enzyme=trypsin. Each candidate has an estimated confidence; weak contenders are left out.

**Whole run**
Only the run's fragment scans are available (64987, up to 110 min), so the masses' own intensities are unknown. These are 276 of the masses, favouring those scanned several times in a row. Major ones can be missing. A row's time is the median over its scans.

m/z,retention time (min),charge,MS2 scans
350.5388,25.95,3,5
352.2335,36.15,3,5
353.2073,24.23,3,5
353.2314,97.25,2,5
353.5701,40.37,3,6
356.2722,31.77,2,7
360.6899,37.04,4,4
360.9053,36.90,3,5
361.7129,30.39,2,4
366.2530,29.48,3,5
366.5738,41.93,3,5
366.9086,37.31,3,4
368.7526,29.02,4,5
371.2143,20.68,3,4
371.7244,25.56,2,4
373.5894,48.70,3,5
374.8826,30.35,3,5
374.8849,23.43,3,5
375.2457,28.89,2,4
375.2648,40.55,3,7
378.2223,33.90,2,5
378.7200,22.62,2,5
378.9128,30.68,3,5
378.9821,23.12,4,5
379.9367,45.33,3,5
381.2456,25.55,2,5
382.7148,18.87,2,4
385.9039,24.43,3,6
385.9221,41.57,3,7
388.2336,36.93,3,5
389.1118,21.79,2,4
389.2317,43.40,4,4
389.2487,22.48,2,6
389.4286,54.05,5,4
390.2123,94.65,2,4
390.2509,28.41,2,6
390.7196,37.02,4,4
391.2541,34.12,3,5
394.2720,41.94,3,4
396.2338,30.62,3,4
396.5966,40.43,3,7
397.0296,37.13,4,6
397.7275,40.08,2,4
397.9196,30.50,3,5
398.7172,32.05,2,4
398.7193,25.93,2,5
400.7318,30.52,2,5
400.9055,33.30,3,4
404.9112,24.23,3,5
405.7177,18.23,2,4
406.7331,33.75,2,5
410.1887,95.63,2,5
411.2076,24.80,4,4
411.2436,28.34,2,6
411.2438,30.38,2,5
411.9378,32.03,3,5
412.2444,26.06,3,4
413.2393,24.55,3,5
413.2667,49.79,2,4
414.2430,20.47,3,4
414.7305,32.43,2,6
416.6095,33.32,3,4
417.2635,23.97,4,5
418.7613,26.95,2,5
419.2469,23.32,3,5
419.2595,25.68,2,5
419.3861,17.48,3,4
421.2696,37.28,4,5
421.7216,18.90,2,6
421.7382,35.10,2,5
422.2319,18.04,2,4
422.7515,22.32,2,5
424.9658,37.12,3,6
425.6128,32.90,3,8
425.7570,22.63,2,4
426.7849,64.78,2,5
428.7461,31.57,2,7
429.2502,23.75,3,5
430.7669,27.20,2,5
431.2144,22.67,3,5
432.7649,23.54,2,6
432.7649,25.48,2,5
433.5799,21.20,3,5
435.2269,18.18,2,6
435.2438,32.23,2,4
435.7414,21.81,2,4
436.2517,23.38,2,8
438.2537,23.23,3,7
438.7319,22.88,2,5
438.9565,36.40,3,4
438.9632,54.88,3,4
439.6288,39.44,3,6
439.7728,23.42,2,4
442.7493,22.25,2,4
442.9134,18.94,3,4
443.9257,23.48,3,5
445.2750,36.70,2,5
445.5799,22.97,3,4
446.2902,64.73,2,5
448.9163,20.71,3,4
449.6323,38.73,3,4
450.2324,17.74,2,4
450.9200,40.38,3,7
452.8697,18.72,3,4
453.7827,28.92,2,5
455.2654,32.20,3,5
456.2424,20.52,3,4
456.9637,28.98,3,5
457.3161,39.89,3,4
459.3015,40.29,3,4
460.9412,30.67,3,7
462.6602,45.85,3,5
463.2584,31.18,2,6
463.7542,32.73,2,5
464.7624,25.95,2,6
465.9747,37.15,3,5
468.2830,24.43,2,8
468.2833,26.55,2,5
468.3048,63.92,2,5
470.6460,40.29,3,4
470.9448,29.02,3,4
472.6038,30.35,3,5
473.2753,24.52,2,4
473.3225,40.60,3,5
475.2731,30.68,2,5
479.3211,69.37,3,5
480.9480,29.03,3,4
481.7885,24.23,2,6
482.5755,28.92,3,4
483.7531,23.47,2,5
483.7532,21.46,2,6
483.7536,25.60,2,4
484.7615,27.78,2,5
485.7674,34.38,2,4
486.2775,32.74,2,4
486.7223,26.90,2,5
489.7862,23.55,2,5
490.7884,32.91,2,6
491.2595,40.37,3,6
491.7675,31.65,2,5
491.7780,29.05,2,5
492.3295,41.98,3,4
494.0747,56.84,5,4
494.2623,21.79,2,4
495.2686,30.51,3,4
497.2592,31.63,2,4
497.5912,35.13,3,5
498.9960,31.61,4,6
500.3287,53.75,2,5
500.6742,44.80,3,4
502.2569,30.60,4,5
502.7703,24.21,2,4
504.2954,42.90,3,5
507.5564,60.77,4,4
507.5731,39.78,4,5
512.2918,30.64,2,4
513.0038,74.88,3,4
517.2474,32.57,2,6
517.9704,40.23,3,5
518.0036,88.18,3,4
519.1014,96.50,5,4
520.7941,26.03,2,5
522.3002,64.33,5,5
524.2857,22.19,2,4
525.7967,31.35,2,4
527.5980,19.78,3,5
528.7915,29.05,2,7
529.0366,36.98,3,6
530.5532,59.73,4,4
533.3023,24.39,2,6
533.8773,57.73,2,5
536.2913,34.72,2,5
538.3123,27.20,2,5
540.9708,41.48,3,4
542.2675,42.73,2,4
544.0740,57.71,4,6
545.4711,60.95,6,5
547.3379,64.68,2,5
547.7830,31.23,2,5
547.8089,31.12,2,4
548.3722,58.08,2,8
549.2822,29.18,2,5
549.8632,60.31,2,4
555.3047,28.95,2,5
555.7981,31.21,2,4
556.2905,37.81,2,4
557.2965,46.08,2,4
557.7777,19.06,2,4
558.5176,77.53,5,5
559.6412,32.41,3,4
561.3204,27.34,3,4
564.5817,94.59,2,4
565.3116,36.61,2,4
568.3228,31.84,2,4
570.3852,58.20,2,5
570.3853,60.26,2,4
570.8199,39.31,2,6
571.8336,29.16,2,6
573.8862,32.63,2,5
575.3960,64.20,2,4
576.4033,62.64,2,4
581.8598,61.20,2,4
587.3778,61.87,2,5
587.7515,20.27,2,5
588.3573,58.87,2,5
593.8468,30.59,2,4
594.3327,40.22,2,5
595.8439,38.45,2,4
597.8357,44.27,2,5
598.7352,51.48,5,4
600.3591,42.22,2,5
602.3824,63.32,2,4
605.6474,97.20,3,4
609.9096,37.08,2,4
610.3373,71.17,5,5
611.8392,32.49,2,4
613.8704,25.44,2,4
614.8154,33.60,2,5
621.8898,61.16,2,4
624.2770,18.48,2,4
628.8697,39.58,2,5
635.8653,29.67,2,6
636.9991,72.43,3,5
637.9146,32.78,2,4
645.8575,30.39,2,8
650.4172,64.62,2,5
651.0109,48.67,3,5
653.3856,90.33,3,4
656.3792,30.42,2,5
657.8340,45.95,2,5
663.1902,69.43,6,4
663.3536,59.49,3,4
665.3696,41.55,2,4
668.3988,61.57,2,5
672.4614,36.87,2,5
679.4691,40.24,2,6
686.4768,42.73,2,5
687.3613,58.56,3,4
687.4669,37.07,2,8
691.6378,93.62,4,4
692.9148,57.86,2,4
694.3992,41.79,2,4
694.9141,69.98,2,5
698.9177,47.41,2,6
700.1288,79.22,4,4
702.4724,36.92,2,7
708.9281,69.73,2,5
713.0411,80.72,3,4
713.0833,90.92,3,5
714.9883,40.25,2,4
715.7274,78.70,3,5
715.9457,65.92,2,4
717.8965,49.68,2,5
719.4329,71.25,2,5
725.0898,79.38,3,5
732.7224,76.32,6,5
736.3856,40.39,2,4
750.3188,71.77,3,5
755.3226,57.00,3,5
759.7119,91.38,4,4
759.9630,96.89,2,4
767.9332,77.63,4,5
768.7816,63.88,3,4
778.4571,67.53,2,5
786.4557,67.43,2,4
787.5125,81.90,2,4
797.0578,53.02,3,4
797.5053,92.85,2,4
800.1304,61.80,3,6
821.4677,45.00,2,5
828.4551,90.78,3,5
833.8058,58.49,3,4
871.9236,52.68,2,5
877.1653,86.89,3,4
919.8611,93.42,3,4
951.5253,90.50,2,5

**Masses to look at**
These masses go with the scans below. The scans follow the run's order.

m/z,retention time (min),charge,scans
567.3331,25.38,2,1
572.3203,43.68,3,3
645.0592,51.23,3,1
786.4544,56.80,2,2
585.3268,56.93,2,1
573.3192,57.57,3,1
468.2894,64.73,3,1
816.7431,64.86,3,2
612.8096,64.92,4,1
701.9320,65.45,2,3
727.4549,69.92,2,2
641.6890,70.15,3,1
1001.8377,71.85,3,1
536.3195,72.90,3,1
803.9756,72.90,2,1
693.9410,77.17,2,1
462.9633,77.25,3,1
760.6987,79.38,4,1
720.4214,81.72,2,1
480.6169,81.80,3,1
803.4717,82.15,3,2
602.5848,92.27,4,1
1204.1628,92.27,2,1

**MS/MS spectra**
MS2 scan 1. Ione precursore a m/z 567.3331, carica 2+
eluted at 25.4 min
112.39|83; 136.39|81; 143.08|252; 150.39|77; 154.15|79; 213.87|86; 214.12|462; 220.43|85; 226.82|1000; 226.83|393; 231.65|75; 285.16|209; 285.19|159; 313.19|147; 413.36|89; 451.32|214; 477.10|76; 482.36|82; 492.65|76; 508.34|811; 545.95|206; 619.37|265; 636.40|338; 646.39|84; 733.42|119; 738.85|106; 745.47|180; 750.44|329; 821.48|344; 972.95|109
Best candidate: AAAVANQGK[TMTpro]
Assignment confidence: 0.99
What each peak is: {"508.34": "y2+", "214.12": "b3+", "821.48": "y5+", "636.40": "y3+", "750.44": "y4+", "619.37": "y3-NH3+", "143.08": "b2+", "451.32": "y1+", "285.16": "int VAN", "285.19": "a4+", "313.19": "b4+", "733.42": "y4-NH3+"}

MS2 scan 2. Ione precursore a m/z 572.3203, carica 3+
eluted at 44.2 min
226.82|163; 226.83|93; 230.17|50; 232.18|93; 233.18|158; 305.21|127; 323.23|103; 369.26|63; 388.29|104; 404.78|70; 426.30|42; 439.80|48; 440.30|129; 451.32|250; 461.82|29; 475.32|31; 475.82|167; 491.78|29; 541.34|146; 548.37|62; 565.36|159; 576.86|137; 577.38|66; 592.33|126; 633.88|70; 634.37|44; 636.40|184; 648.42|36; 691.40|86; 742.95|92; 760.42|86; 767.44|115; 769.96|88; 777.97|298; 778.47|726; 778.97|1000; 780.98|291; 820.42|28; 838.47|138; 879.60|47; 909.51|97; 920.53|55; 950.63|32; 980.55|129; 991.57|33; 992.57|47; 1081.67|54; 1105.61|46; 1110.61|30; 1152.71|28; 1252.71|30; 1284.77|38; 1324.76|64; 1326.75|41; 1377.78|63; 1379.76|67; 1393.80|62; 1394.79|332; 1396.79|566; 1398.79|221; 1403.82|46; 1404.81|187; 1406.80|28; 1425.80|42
Best candidate: no reliable match

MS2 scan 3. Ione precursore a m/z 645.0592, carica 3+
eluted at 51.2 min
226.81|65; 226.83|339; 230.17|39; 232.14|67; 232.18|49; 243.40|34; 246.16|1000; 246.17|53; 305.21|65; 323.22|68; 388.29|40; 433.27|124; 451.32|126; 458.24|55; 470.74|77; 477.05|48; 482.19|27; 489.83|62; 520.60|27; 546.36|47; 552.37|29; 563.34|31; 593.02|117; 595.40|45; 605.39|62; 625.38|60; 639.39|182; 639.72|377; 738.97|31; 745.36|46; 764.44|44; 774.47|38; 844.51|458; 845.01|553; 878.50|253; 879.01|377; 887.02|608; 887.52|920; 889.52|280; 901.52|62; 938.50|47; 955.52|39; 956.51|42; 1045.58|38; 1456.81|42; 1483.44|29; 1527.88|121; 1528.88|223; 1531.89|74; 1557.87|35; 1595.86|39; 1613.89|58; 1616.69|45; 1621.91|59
Best candidate: [TMTpro]-QIK[TMTpro]PLMRPDAR
Assignment confidence: 0.99
What each peak is: {"246.16": "y2+", "845.01": "b9++ M+1", "844.51": "b9++", "639.72": "parent-NH3+++ M+1", "639.39": "parent-NH3+++", "433.27": "b1+", "305.21": "intact tag", "489.83": "b3++", "458.24": "y4+", "546.36": "b2+", "955.52": "y8+"}

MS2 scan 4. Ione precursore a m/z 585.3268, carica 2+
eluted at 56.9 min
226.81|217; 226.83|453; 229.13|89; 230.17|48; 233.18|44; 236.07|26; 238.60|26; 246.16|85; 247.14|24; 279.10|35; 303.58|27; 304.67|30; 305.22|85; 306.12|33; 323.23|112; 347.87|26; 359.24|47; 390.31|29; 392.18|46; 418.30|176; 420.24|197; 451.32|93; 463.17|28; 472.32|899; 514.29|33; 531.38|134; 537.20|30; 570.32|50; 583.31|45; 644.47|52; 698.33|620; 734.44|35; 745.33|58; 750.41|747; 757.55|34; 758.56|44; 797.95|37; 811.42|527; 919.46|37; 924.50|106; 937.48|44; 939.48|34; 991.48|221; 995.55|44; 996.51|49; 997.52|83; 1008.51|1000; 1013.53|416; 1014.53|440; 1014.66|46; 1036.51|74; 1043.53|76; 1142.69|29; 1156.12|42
Best candidate: [TMTpro]-DYDLIAR
Assignment confidence: 0.98
What each peak is: {"472.32": "y4+", "750.41": "y6+", "698.33": "b3+", "811.42": "b4+", "420.24": "b1+", "924.50": "b5+", "229.13": "y2-NH3+", "246.16": "y2+", "305.22": "intact tag", "570.32": "y5-NH3+", "359.24": "y3+", "392.18": "int YDL", "583.31": "b2+", "279.10": "int YD"}

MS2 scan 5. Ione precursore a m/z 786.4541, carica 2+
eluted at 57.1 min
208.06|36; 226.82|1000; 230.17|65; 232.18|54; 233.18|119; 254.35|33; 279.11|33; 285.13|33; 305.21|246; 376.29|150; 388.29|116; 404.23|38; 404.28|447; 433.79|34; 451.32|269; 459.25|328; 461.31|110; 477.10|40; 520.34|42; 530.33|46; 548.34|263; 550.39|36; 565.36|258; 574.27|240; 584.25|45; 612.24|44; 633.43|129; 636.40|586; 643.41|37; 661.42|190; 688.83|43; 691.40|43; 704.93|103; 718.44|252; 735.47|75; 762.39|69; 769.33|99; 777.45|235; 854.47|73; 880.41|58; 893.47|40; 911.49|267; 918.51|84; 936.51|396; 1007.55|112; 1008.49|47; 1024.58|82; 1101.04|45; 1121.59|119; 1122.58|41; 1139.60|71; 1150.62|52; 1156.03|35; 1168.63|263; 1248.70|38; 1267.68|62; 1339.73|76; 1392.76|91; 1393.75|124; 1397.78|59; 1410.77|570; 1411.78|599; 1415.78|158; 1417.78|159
Best candidate: no reliable match

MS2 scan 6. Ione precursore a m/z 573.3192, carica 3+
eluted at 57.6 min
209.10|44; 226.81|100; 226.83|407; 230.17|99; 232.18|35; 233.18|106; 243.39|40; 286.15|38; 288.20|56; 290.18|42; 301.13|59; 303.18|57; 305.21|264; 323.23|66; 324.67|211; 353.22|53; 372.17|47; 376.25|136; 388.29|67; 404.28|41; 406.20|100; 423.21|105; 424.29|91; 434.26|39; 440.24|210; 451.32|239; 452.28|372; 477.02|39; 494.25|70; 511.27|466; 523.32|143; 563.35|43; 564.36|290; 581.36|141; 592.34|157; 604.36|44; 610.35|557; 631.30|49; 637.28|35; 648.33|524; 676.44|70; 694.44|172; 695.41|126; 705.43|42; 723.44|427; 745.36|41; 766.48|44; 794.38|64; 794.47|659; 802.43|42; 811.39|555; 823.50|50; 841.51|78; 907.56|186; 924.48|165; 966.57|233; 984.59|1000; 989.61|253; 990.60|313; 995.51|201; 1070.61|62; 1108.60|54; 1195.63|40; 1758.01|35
Best candidate: [TMTpro]-AFSLAIYHAHQR
Assignment confidence: 0.99
What each peak is: {"794.47": "b5+", "610.35": "b3+", "811.39": "y6+", "648.33": "y5+", "511.27": "y4+", "723.44": "b4+", "305.21": "intact tag", "324.67": "y5++", "440.24": "y3+", "995.51": "y8+", "907.56": "b6+", "924.48": "y7+", "592.34": "b3-H2O+", "523.32": "b2+", "376.25": "b1+", "423.21": "y3-NH3+", "406.20": "y6++", "494.25": "y4-NH3+", "1070.61": "b7+", "301.13": "int YH", "303.18": "y2+", "1108.60": "y9+", "631.30": "y5-NH3+", "372.17": "int YHA", "766.48": "a5+", "209.10": "int HA", "705.43": "b4-H2O+", "1195.63": "y10+", "286.15": "y2-NH3+"}

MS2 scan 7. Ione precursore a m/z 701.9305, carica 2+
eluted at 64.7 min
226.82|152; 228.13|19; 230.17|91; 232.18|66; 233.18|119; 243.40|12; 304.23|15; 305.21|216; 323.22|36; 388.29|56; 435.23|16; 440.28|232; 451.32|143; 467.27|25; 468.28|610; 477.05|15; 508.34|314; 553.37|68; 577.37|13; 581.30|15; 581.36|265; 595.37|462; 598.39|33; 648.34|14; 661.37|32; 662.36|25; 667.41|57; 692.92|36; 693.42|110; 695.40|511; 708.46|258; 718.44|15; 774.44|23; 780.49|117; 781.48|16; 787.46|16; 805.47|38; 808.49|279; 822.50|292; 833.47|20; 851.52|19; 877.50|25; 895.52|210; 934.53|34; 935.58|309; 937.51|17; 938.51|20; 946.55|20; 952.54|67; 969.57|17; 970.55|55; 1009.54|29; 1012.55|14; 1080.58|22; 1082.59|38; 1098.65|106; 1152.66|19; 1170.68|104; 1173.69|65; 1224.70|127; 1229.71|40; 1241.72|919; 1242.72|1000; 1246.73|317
Best candidate: [TMTpro]-YLNLSGK[TMTpro]
Assignment confidence: 0.99
What each peak is: {"468.28": "b1+", "695.40": "b3+", "595.37": "y3+", "508.34": "y2+", "935.58": "y6+", "822.50": "y5+", "808.49": "b4+", "581.36": "b2+", "708.46": "y4+", "440.28": "a1+", "305.21": "intact tag", "895.52": "b5+", "451.32": "y1+", "780.49": "a4+", "693.42": "parent-NH3++", "553.37": "a2+", "952.54": "b6+", "667.41": "a3+", "805.47": "y5-NH3+", "692.92": "parent-H2O++", "934.53": "b6-H2O+", "877.50": "b5-H2O+", "228.13": "int LN", "577.37": "y3-H2O+"}

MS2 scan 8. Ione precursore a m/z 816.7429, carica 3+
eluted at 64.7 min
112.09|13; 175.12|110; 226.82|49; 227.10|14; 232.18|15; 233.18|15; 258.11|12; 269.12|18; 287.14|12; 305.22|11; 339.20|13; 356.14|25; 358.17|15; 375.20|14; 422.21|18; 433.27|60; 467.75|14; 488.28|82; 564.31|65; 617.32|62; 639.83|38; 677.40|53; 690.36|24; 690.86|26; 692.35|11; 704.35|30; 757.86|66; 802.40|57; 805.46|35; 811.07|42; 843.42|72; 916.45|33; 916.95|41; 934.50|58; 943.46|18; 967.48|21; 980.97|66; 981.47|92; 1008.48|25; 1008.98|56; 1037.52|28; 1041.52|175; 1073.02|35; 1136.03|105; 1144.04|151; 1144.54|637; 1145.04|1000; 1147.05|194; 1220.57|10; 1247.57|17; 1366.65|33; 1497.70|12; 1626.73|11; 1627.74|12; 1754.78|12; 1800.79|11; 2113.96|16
Best candidate: [TMTpro]-QMLQEMGREPTPEELAER
Assignment confidence: 0.99
What each peak is: {"1041.52": "y9+", "175.12": "y1+", "981.47": "b14++ M+1", "488.28": "y4+", "843.42": "y7+", "980.97": "b14++", "757.86": "y13++", "564.31": "b2+", "617.32": "y5+", "433.27": "b1+", "934.50": "b5+", "1008.98": "y17++ M+1", "677.40": "b3+", "811.07": "parent-NH3+++", "916.95": "b13++ M+1", "639.83": "b8++", "805.46": "b4+", "916.45": "b13++", "1366.65": "y12-NH3+", "704.35": "b9++", "1037.52": "b15++", "356.14": "int PEE", "1008.48": "y17++", "422.21": "y7++", "358.17": "y3-NH3+", "375.20": "y3+", "112.09": "immonium R-NH3", "1627.74": "y14-NH3+ M+1", "1497.70": "y13-NH3+", "287.14": "y2-NH3+", "1754.78": "y15-NH3+", "1626.73": "y14-NH3+", "692.35": "y12++", "305.22": "intact tag"}

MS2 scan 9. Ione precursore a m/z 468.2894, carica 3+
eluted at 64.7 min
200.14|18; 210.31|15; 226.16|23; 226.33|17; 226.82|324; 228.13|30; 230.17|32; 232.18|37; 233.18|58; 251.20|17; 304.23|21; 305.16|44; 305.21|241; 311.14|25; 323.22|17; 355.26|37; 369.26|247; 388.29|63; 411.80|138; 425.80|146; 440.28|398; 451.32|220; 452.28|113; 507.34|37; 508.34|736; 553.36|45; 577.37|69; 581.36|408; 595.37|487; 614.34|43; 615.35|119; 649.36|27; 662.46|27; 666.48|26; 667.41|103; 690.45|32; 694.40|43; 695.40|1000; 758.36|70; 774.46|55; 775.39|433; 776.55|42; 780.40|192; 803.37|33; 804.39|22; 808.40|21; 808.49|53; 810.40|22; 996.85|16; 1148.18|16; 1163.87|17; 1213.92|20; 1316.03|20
The same neutral mass as scan 7, at another charge and at about the same time. The peaks in common include that scan's b2+, b3+, b4+, y1+, y2+ and y3+.
Best candidate: [TMTpro]-YLNLSGK[TMTpro]
Assignment confidence: 0.90
What each peak is: {"695.40": "b3+", "508.34": "y2+", "595.37": "y3+", "581.36": "b2+", "440.28": "a1+", "305.21": "intact tag", "451.32": "y1+", "667.41": "a3+", "808.49": "b4+", "553.36": "a2+", "228.13": "int LN", "226.16": "y1++", "200.14": "int LN-CO"}

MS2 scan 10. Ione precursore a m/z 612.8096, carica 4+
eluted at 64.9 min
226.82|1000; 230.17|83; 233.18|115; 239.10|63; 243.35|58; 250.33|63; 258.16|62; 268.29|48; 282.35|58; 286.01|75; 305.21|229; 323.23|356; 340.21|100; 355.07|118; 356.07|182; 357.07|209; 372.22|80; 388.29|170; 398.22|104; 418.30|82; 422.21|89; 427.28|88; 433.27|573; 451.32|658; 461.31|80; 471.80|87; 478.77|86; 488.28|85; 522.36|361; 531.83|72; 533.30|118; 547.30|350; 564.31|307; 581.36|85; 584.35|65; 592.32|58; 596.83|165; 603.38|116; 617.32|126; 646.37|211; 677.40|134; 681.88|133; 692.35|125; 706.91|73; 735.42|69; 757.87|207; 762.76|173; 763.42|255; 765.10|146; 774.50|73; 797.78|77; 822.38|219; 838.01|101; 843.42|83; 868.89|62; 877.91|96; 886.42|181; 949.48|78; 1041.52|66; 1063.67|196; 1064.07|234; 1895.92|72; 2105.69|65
Same neutral mass as scan 8, at another charge and at about the same time. Recurring here: scan 8's b3+, y4+, y5+, y7+, y7++, y9+, y12++ and y13++.
Best candidate: [TMTpro]-QMLQEMGREPTPEELAER
Assignment confidence: 0.99
What each peak is: {"433.27": "b1+", "564.31": "b2+", "305.21": "intact tag", "822.38": "y14++", "757.87": "y13++", "886.42": "y15++", "677.40": "b3+", "617.32": "y5+", "692.35": "y12++", "877.91": "y15-NH3++", "422.21": "y7++", "488.28": "y4+", "843.42": "y7+", "1041.52": "y9+"}

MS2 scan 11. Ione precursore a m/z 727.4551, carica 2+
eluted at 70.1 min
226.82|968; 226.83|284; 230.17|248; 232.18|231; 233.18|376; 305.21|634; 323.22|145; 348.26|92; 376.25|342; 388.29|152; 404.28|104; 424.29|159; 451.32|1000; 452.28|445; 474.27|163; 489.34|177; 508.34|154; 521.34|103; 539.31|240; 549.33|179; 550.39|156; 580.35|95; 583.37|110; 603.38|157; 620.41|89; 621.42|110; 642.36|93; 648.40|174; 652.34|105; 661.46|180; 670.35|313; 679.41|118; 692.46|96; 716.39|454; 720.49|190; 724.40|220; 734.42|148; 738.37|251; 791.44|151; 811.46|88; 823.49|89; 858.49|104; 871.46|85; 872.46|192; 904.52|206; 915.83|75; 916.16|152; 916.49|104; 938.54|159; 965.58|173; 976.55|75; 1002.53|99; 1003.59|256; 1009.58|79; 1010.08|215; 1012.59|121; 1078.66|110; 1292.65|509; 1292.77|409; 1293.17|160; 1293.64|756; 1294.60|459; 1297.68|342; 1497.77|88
Best candidate: [TMTpro]-AINMGLVK[TMTpro]
Assignment confidence: 0.99
What each peak is: {"451.32": "y1+", "305.21": "intact tag", "376.25": "b1+", "1003.59": "b7+", "904.52": "b6+", "720.49": "y4+", "489.34": "b2+", "965.58": "y6+", "603.38": "b3+", "550.39": "y2+", "791.44": "b5+", "734.42": "b4+", "1078.66": "y7+", "348.26": "a1+"}

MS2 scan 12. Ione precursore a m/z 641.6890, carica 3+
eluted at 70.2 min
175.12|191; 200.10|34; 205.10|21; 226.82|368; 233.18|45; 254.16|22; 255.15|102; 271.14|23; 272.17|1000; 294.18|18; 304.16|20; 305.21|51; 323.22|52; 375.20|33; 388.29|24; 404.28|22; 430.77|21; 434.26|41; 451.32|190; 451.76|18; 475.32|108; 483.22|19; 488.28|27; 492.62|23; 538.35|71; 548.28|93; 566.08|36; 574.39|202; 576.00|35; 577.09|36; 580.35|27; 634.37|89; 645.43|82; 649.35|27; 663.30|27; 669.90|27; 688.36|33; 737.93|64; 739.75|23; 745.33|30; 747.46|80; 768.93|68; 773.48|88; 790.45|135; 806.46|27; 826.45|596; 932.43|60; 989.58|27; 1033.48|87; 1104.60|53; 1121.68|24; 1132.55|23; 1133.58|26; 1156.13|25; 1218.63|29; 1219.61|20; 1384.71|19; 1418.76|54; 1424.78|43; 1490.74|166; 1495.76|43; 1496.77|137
Best candidate: [TMTpro]-ETVIIEDIYRDPR
Assignment confidence: 0.90
What each peak is: {"272.17": "y2+", "826.45": "b11++", "175.12": "y1+", "255.15": "y2-NH3+", "548.28": "int DIYR", "634.37": "b3+", "747.46": "b4+", "768.93": "b10++", "1104.60": "b7+", "305.21": "intact tag", "434.26": "b1+", "989.58": "b6+", "254.16": "y2-H2O+"}

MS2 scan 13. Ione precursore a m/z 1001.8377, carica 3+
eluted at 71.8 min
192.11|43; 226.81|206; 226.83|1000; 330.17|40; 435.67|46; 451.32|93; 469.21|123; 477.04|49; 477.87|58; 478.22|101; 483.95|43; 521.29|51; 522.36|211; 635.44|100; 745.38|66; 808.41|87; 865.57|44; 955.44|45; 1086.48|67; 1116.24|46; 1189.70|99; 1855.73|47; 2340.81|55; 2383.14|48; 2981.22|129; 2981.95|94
Best candidate: [TMTpro]-TDGTEM[Oxidation]MLENPSGMPVETQIAK[TMTpro]
Assignment confidence: 0.90
What each peak is: {"522.36": "y2+", "635.44": "y3+", "1189.70": "y8+", "451.32": "y1+", "808.41": "b5+", "1086.48": "b7+", "521.29": "b2+", "955.44": "b6+", "330.17": "int VET"}

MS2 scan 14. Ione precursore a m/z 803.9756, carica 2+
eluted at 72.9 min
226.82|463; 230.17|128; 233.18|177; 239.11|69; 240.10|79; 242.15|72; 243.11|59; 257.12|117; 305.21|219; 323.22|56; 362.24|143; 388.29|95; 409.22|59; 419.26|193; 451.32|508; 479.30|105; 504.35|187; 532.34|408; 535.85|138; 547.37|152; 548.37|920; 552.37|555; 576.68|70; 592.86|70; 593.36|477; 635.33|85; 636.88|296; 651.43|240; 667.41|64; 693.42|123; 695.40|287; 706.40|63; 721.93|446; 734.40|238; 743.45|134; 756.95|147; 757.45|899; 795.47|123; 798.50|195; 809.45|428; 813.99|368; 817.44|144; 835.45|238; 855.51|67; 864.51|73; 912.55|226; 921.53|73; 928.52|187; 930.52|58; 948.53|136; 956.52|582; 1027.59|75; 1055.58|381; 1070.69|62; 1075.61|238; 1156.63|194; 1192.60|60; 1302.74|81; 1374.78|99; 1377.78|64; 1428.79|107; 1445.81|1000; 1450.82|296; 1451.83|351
Best candidate: [TMTpro]-GGIYNFVTK[TMTpro]
Assignment confidence: 0.99
What each peak is: {"956.52": "b6+", "552.37": "y2+", "451.32": "y1+", "809.45": "b5+", "532.34": "b3+", "1055.58": "b7+", "695.40": "b4+", "651.43": "y3+", "1075.61": "y6+", "912.55": "y5+", "305.21": "intact tag", "798.50": "y4+", "1156.63": "b8+", "419.26": "b2+", "504.35": "a3+", "928.52": "a6+", "362.24": "b1+", "795.47": "parent-NH3++", "1027.59": "a7+", "667.41": "a4+"}

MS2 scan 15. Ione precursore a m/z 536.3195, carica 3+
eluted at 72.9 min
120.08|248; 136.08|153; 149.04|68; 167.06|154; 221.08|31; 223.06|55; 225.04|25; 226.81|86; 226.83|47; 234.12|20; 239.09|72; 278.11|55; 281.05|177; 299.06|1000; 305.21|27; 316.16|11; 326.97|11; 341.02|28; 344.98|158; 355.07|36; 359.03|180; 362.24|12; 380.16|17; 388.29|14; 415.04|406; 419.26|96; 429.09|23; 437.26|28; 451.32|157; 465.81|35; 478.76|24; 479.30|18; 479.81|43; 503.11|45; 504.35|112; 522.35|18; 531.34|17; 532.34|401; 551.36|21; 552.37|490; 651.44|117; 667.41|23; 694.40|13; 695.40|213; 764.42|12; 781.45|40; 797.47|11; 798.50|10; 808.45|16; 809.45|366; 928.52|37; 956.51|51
The same neutral mass as scan 14, at another charge and at about the same time. The peaks in common include that scan's b3+, b4+, b5+, b6+, y1+, y2+, y3+ and y4+.
Best candidate: [TMTpro]-GGIYNFVTK[TMTpro]
Assignment confidence: 0.99
What each peak is: {"552.37": "y2+", "532.34": "b3+", "809.45": "b5+", "120.08": "immonium F", "695.40": "b4+", "451.32": "y1+", "136.08": "immonium Y", "651.44": "y3+", "504.35": "a3+", "419.26": "b2+", "278.11": "int YN", "956.51": "b6+", "781.45": "a5+", "928.52": "a6+", "305.21": "intact tag", "667.41": "a4+", "362.24": "b1+", "798.50": "y4+"}

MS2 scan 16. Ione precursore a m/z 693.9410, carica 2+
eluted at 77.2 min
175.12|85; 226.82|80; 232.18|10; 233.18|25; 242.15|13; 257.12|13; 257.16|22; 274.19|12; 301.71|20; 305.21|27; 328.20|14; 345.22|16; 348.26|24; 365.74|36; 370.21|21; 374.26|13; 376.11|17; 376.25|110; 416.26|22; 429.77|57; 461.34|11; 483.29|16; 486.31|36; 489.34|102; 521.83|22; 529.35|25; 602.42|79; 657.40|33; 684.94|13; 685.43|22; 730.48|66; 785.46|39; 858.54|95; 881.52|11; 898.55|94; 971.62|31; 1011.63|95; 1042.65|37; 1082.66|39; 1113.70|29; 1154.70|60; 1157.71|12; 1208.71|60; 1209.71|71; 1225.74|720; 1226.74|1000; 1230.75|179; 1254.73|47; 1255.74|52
Best candidate: [TMTpro]-AILQQIAAVR
Assignment confidence: 0.99
What each peak is: {"376.25": "b1+", "489.34": "b2+", "858.54": "b5+", "1011.63": "y9+", "898.55": "y8+", "175.12": "y1+", "602.42": "b3+", "730.48": "b4+", "785.46": "y7+", "1042.65": "b7+", "657.40": "y6+", "971.62": "b6+", "1113.70": "b8+", "305.21": "intact tag", "529.35": "y5+", "348.26": "a1+", "257.16": "y2-NH3+", "685.43": "parent-NH3++", "416.26": "y4+", "370.21": "int LQQ", "345.22": "y3+", "483.29": "int ILQQ", "328.20": "y3-NH3+", "242.15": "int AAV", "684.94": "parent-H2O++", "274.19": "y2+", "881.52": "y8-NH3+", "461.34": "a2+"}

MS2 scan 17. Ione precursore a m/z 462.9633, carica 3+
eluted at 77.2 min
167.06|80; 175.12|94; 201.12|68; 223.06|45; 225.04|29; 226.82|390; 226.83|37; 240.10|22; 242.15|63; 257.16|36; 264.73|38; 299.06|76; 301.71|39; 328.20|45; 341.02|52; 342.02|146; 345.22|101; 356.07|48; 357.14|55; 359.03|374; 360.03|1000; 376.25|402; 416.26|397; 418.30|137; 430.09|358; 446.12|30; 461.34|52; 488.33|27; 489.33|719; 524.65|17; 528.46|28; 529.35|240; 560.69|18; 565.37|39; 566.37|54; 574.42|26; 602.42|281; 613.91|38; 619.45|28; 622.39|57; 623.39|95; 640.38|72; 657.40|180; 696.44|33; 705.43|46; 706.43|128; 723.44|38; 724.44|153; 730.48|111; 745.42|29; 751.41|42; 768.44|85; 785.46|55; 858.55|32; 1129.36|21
The same neutral mass as scan 16, at another charge and at about the same time. The peaks in common include that scan's b3+, b4+, y1+, y3+, y4+, y5+, y6+ and y7+.
Best candidate: [TMTpro]-AILQQIAAVR
Assignment confidence: 0.99
What each peak is: {"489.33": "b2+", "376.25": "b1+", "416.26": "y4+", "602.42": "b3+", "529.35": "y5+", "657.40": "y6+", "730.48": "b4+", "345.22": "y3+", "175.12": "y1+", "768.44": "y7-NH3+", "640.38": "y6-NH3+", "242.15": "int LQ", "785.46": "y7+", "461.34": "a2+", "328.20": "y3-NH3+", "257.16": "y2-NH3+", "574.42": "a3+"}

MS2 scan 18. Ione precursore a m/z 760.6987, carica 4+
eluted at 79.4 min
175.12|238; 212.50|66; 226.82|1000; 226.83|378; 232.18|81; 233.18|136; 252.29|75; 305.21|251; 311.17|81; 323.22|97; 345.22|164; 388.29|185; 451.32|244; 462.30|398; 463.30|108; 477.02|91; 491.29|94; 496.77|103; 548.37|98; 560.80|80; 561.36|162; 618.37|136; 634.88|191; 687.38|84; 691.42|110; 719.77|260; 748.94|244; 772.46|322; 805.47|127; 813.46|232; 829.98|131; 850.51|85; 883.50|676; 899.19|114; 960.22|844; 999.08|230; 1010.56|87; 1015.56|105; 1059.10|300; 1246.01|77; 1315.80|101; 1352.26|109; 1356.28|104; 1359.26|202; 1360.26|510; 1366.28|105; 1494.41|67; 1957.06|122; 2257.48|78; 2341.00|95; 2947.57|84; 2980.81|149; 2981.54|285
Best candidate: [TMTpro]-WK[TMTpro]PTFIDEVK[TMTpro]PVNVEAVR
Assignment confidence: 0.99
What each peak is: {"883.50": "y8+", "462.30": "b2++", "772.46": "y11++", "1059.10": "y16++", "719.77": "b10+++", "305.21": "intact tag", "748.94": "b7++", "175.12": "y1+", "813.46": "b8++", "634.88": "b5++", "345.22": "y3+", "561.36": "b4++", "829.98": "y12++", "899.19": "b15+++", "691.42": "b6++", "463.30": "a1+", "1315.80": "y9+", "491.29": "b1+", "1010.56": "y15++", "850.51": "y17+++", "687.38": "y6+", "311.17": "int PVN"}

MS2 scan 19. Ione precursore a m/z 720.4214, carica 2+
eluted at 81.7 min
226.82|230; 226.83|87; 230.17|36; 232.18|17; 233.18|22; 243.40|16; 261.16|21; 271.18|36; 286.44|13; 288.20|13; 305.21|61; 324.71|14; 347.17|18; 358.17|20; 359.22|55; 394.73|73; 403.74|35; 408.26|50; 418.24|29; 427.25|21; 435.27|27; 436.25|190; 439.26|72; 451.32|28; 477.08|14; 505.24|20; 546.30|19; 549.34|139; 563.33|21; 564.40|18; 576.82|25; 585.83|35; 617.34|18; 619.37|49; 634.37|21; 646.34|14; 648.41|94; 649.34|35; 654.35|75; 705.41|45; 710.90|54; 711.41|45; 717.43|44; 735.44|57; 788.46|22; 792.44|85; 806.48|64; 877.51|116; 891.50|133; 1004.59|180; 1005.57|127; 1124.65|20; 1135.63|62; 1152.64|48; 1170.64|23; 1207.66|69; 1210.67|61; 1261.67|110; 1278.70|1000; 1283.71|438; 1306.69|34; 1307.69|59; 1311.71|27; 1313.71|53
Best candidate: [TMTpro]-MIVSAAQFIR
Assignment confidence: 0.99
What each peak is: {"436.25": "b1+", "1004.59": "y9+", "549.34": "b2+", "891.50": "y8+", "1005.57": "b7+", "877.51": "b6+", "648.41": "b3+", "792.44": "y7+", "806.48": "b5+", "305.21": "intact tag", "735.44": "b4+", "408.26": "a1+", "1152.64": "b8+", "711.41": "parent-H2O++", "705.41": "y6+", "717.43": "b4-H2O+", "271.18": "y2-NH3+", "418.24": "y3-NH3+", "435.27": "y3+", "788.46": "b5-H2O+", "563.33": "y4+", "634.37": "y5+", "358.17": "int SAAQ", "1124.65": "a8+", "546.30": "y4-NH3+", "617.34": "y5-NH3+", "347.17": "int AQF", "288.20": "y2+"}

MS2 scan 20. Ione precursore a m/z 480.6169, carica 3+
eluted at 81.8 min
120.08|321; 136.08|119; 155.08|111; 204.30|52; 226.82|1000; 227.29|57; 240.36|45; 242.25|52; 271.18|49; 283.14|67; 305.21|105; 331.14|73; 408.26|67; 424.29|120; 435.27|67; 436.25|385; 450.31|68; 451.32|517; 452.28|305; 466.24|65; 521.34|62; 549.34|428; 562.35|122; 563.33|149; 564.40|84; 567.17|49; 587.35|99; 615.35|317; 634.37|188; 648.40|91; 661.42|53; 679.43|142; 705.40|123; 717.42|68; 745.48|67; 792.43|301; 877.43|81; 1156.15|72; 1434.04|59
Same neutral mass as scan 19, at another charge and at about the same time. Recurring here: scan 19's b1+, b2+, b3+, y3+, y4+, y5+, y6+ and y7+.
Best candidate: [TMTpro]-MIVSAAQFIR
Assignment confidence: 0.99
What each peak is: {"549.34": "b2+", "436.25": "b1+", "120.08": "immonium F", "792.43": "y7+", "634.37": "y5+", "563.33": "y4+", "705.40": "y6+", "305.21": "intact tag", "648.40": "b3+", "717.42": "b4-H2O+", "435.27": "y3+", "408.26": "a1+", "521.34": "a2+", "271.18": "y2-NH3+"}

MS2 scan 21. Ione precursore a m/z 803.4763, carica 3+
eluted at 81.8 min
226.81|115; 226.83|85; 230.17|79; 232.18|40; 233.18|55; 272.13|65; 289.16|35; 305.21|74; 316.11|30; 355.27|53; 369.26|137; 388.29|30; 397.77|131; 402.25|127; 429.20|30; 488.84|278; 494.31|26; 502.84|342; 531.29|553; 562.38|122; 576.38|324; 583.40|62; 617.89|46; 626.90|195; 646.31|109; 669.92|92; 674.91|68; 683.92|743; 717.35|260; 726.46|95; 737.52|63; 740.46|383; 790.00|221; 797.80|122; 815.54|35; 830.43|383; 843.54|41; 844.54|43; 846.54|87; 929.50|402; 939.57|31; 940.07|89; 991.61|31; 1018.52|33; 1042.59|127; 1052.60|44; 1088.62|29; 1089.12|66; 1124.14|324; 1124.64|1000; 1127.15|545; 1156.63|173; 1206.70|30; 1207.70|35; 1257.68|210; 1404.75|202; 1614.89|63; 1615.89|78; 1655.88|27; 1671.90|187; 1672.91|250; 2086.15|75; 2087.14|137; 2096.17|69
Best candidate: [TMTpro]-K[TMTpro]GPIFTNIVLADEINR
Assignment confidence: 0.99
What each peak is: {"683.92": "b7++", "531.29": "y4+", "929.50": "y8+", "740.46": "b8++", "830.43": "y7+", "502.84": "b4++", "576.38": "b5++", "717.35": "y6+", "1672.91": "y15+ M+1", "790.00": "b9++", "1257.68": "y11+", "1404.75": "y12+", "626.90": "b6++", "1671.90": "y15+", "1156.63": "y10+", "369.26": "b1++", "397.77": "b2++", "1042.59": "y9+", "402.25": "y3+", "797.80": "parent-NH3+++", "646.31": "y5+", "846.54": "b10++", "1615.89": "y14+ M+1", "305.21": "intact tag", "674.91": "b7-H2O++", "272.13": "y2-NH3+", "1614.89": "y14+", "737.52": "b1+", "617.89": "b6-H2O++", "289.16": "y2+", "939.57": "b12++", "316.11": "int ADE", "429.20": "int LADE"}

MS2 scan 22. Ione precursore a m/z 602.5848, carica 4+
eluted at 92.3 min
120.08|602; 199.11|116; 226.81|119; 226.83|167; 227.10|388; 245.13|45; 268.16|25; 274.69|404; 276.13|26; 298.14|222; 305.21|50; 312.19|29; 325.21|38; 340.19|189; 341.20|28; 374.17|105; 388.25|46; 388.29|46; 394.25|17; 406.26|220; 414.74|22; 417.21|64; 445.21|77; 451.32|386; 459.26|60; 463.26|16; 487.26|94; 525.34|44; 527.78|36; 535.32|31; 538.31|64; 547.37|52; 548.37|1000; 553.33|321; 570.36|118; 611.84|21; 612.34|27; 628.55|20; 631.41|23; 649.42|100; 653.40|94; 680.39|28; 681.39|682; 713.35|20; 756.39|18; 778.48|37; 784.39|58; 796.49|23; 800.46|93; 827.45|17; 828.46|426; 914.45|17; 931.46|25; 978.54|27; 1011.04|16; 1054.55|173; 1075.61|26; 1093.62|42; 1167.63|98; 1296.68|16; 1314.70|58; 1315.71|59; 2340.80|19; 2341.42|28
Best candidate: [TMTpro]-TFQFPEIFPEAFTPK[TMTpro]
Assignment confidence: 0.99
What each peak is: {"548.37": "y2+", "681.39": "b3+", "120.08": "immonium F", "828.46": "b4+", "274.69": "y2++", "227.10": "int PE", "451.32": "y1+", "553.33": "b2+", "298.14": "int PEA", "406.26": "b1+", "340.19": "int PEI", "1054.55": "b6+", "199.11": "int TP", "374.17": "int FPE", "649.42": "y3+", "1167.63": "b7+", "487.26": "int FPEI", "653.40": "a3+", "800.46": "a4+", "445.21": "int FPEA", "538.31": "y7-H2O++", "417.21": "int AFTP", "1315.71": "b8+ M+1", "1314.70": "b8+", "305.21": "intact tag", "245.13": "int FP", "525.34": "a2+", "1093.62": "y7+", "325.21": "y3++", "778.48": "y4-H2O+", "535.32": "b2-H2O+", "612.34": "y8-H2O++ M+1", "276.13": "int FQ", "1075.61": "y7-H2O+", "631.41": "y3-H2O+", "796.49": "y4+", "611.84": "y8-H2O++", "713.35": "int PEIFPE"}

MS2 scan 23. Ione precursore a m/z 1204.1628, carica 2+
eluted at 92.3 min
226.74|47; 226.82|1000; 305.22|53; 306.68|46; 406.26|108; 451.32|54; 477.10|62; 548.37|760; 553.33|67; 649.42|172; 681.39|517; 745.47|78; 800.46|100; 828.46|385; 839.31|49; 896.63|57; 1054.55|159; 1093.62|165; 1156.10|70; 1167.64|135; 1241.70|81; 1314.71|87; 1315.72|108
Same neutral mass as scan 22, at another charge and at about the same time. Shared peaks include scan 22's b4+, b6+, b7+, b8+, y1+, y2+, y3+ and y7+.
Best candidate: [TMTpro]-TFQFPEIFPEAFTPK[TMTpro]
Assignment confidence: 0.99
What each peak is: {"548.37": "y2+", "681.39": "b3+", "828.46": "b4+", "649.42": "y3+", "1093.62": "y7+", "1054.55": "b6+", "1167.64": "b7+", "406.26": "b1+", "1315.72": "b8+ M+1", "800.46": "a4+", "1314.71": "b8+", "553.33": "b2+", "451.32": "y1+", "305.22": "intact tag"}

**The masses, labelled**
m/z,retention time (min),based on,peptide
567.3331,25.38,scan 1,AAAVANQGK[TMTpro]
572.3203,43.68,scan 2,unknown
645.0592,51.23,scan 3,[TMTpro]-QIK[TMTpro]PLMRPDAR
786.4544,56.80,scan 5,unknown
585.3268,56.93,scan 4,[TMTpro]-DYDLIAR
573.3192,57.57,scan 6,[TMTpro]-AFSLAIYHAHQR
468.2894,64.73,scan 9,[TMTpro]-YLNLSGK[TMTpro]
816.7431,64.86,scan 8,[TMTpro]-QMLQEMGREPTPEELAER
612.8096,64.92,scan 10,[TMTpro]-QMLQEMGREPTPEELAER
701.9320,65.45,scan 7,[TMTpro]-YLNLSGK[TMTpro]
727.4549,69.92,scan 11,[TMTpro]-AINMGLVK[TMTpro]
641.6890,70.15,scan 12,[TMTpro]-ETVIIEDIYRDPR
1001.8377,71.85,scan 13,[TMTpro]-TDGTEM[Oxidation]MLENPSGMPVETQIAK[TMTpro]
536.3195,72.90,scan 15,[TMTpro]-GGIYNFVTK[TMTpro]
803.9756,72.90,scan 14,[TMTpro]-GGIYNFVTK[TMTpro]
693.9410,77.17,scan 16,[TMTpro]-AILQQIAAVR
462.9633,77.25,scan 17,[TMTpro]-AILQQIAAVR
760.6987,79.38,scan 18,[TMTpro]-WK[TMTpro]PTFIDEVK[TMTpro]PVNVEAVR
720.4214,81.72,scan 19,[TMTpro]-MIVSAAQFIR
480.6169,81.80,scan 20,[TMTpro]-MIVSAAQFIR
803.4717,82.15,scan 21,[TMTpro]-K[TMTpro]GPIFTNIVLADEINR
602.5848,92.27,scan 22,[TMTpro]-TFQFPEIFPEAFTPK[TMTpro]
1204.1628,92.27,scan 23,[TMTpro]-TFQFPEIFPEAFTPK[TMTpro]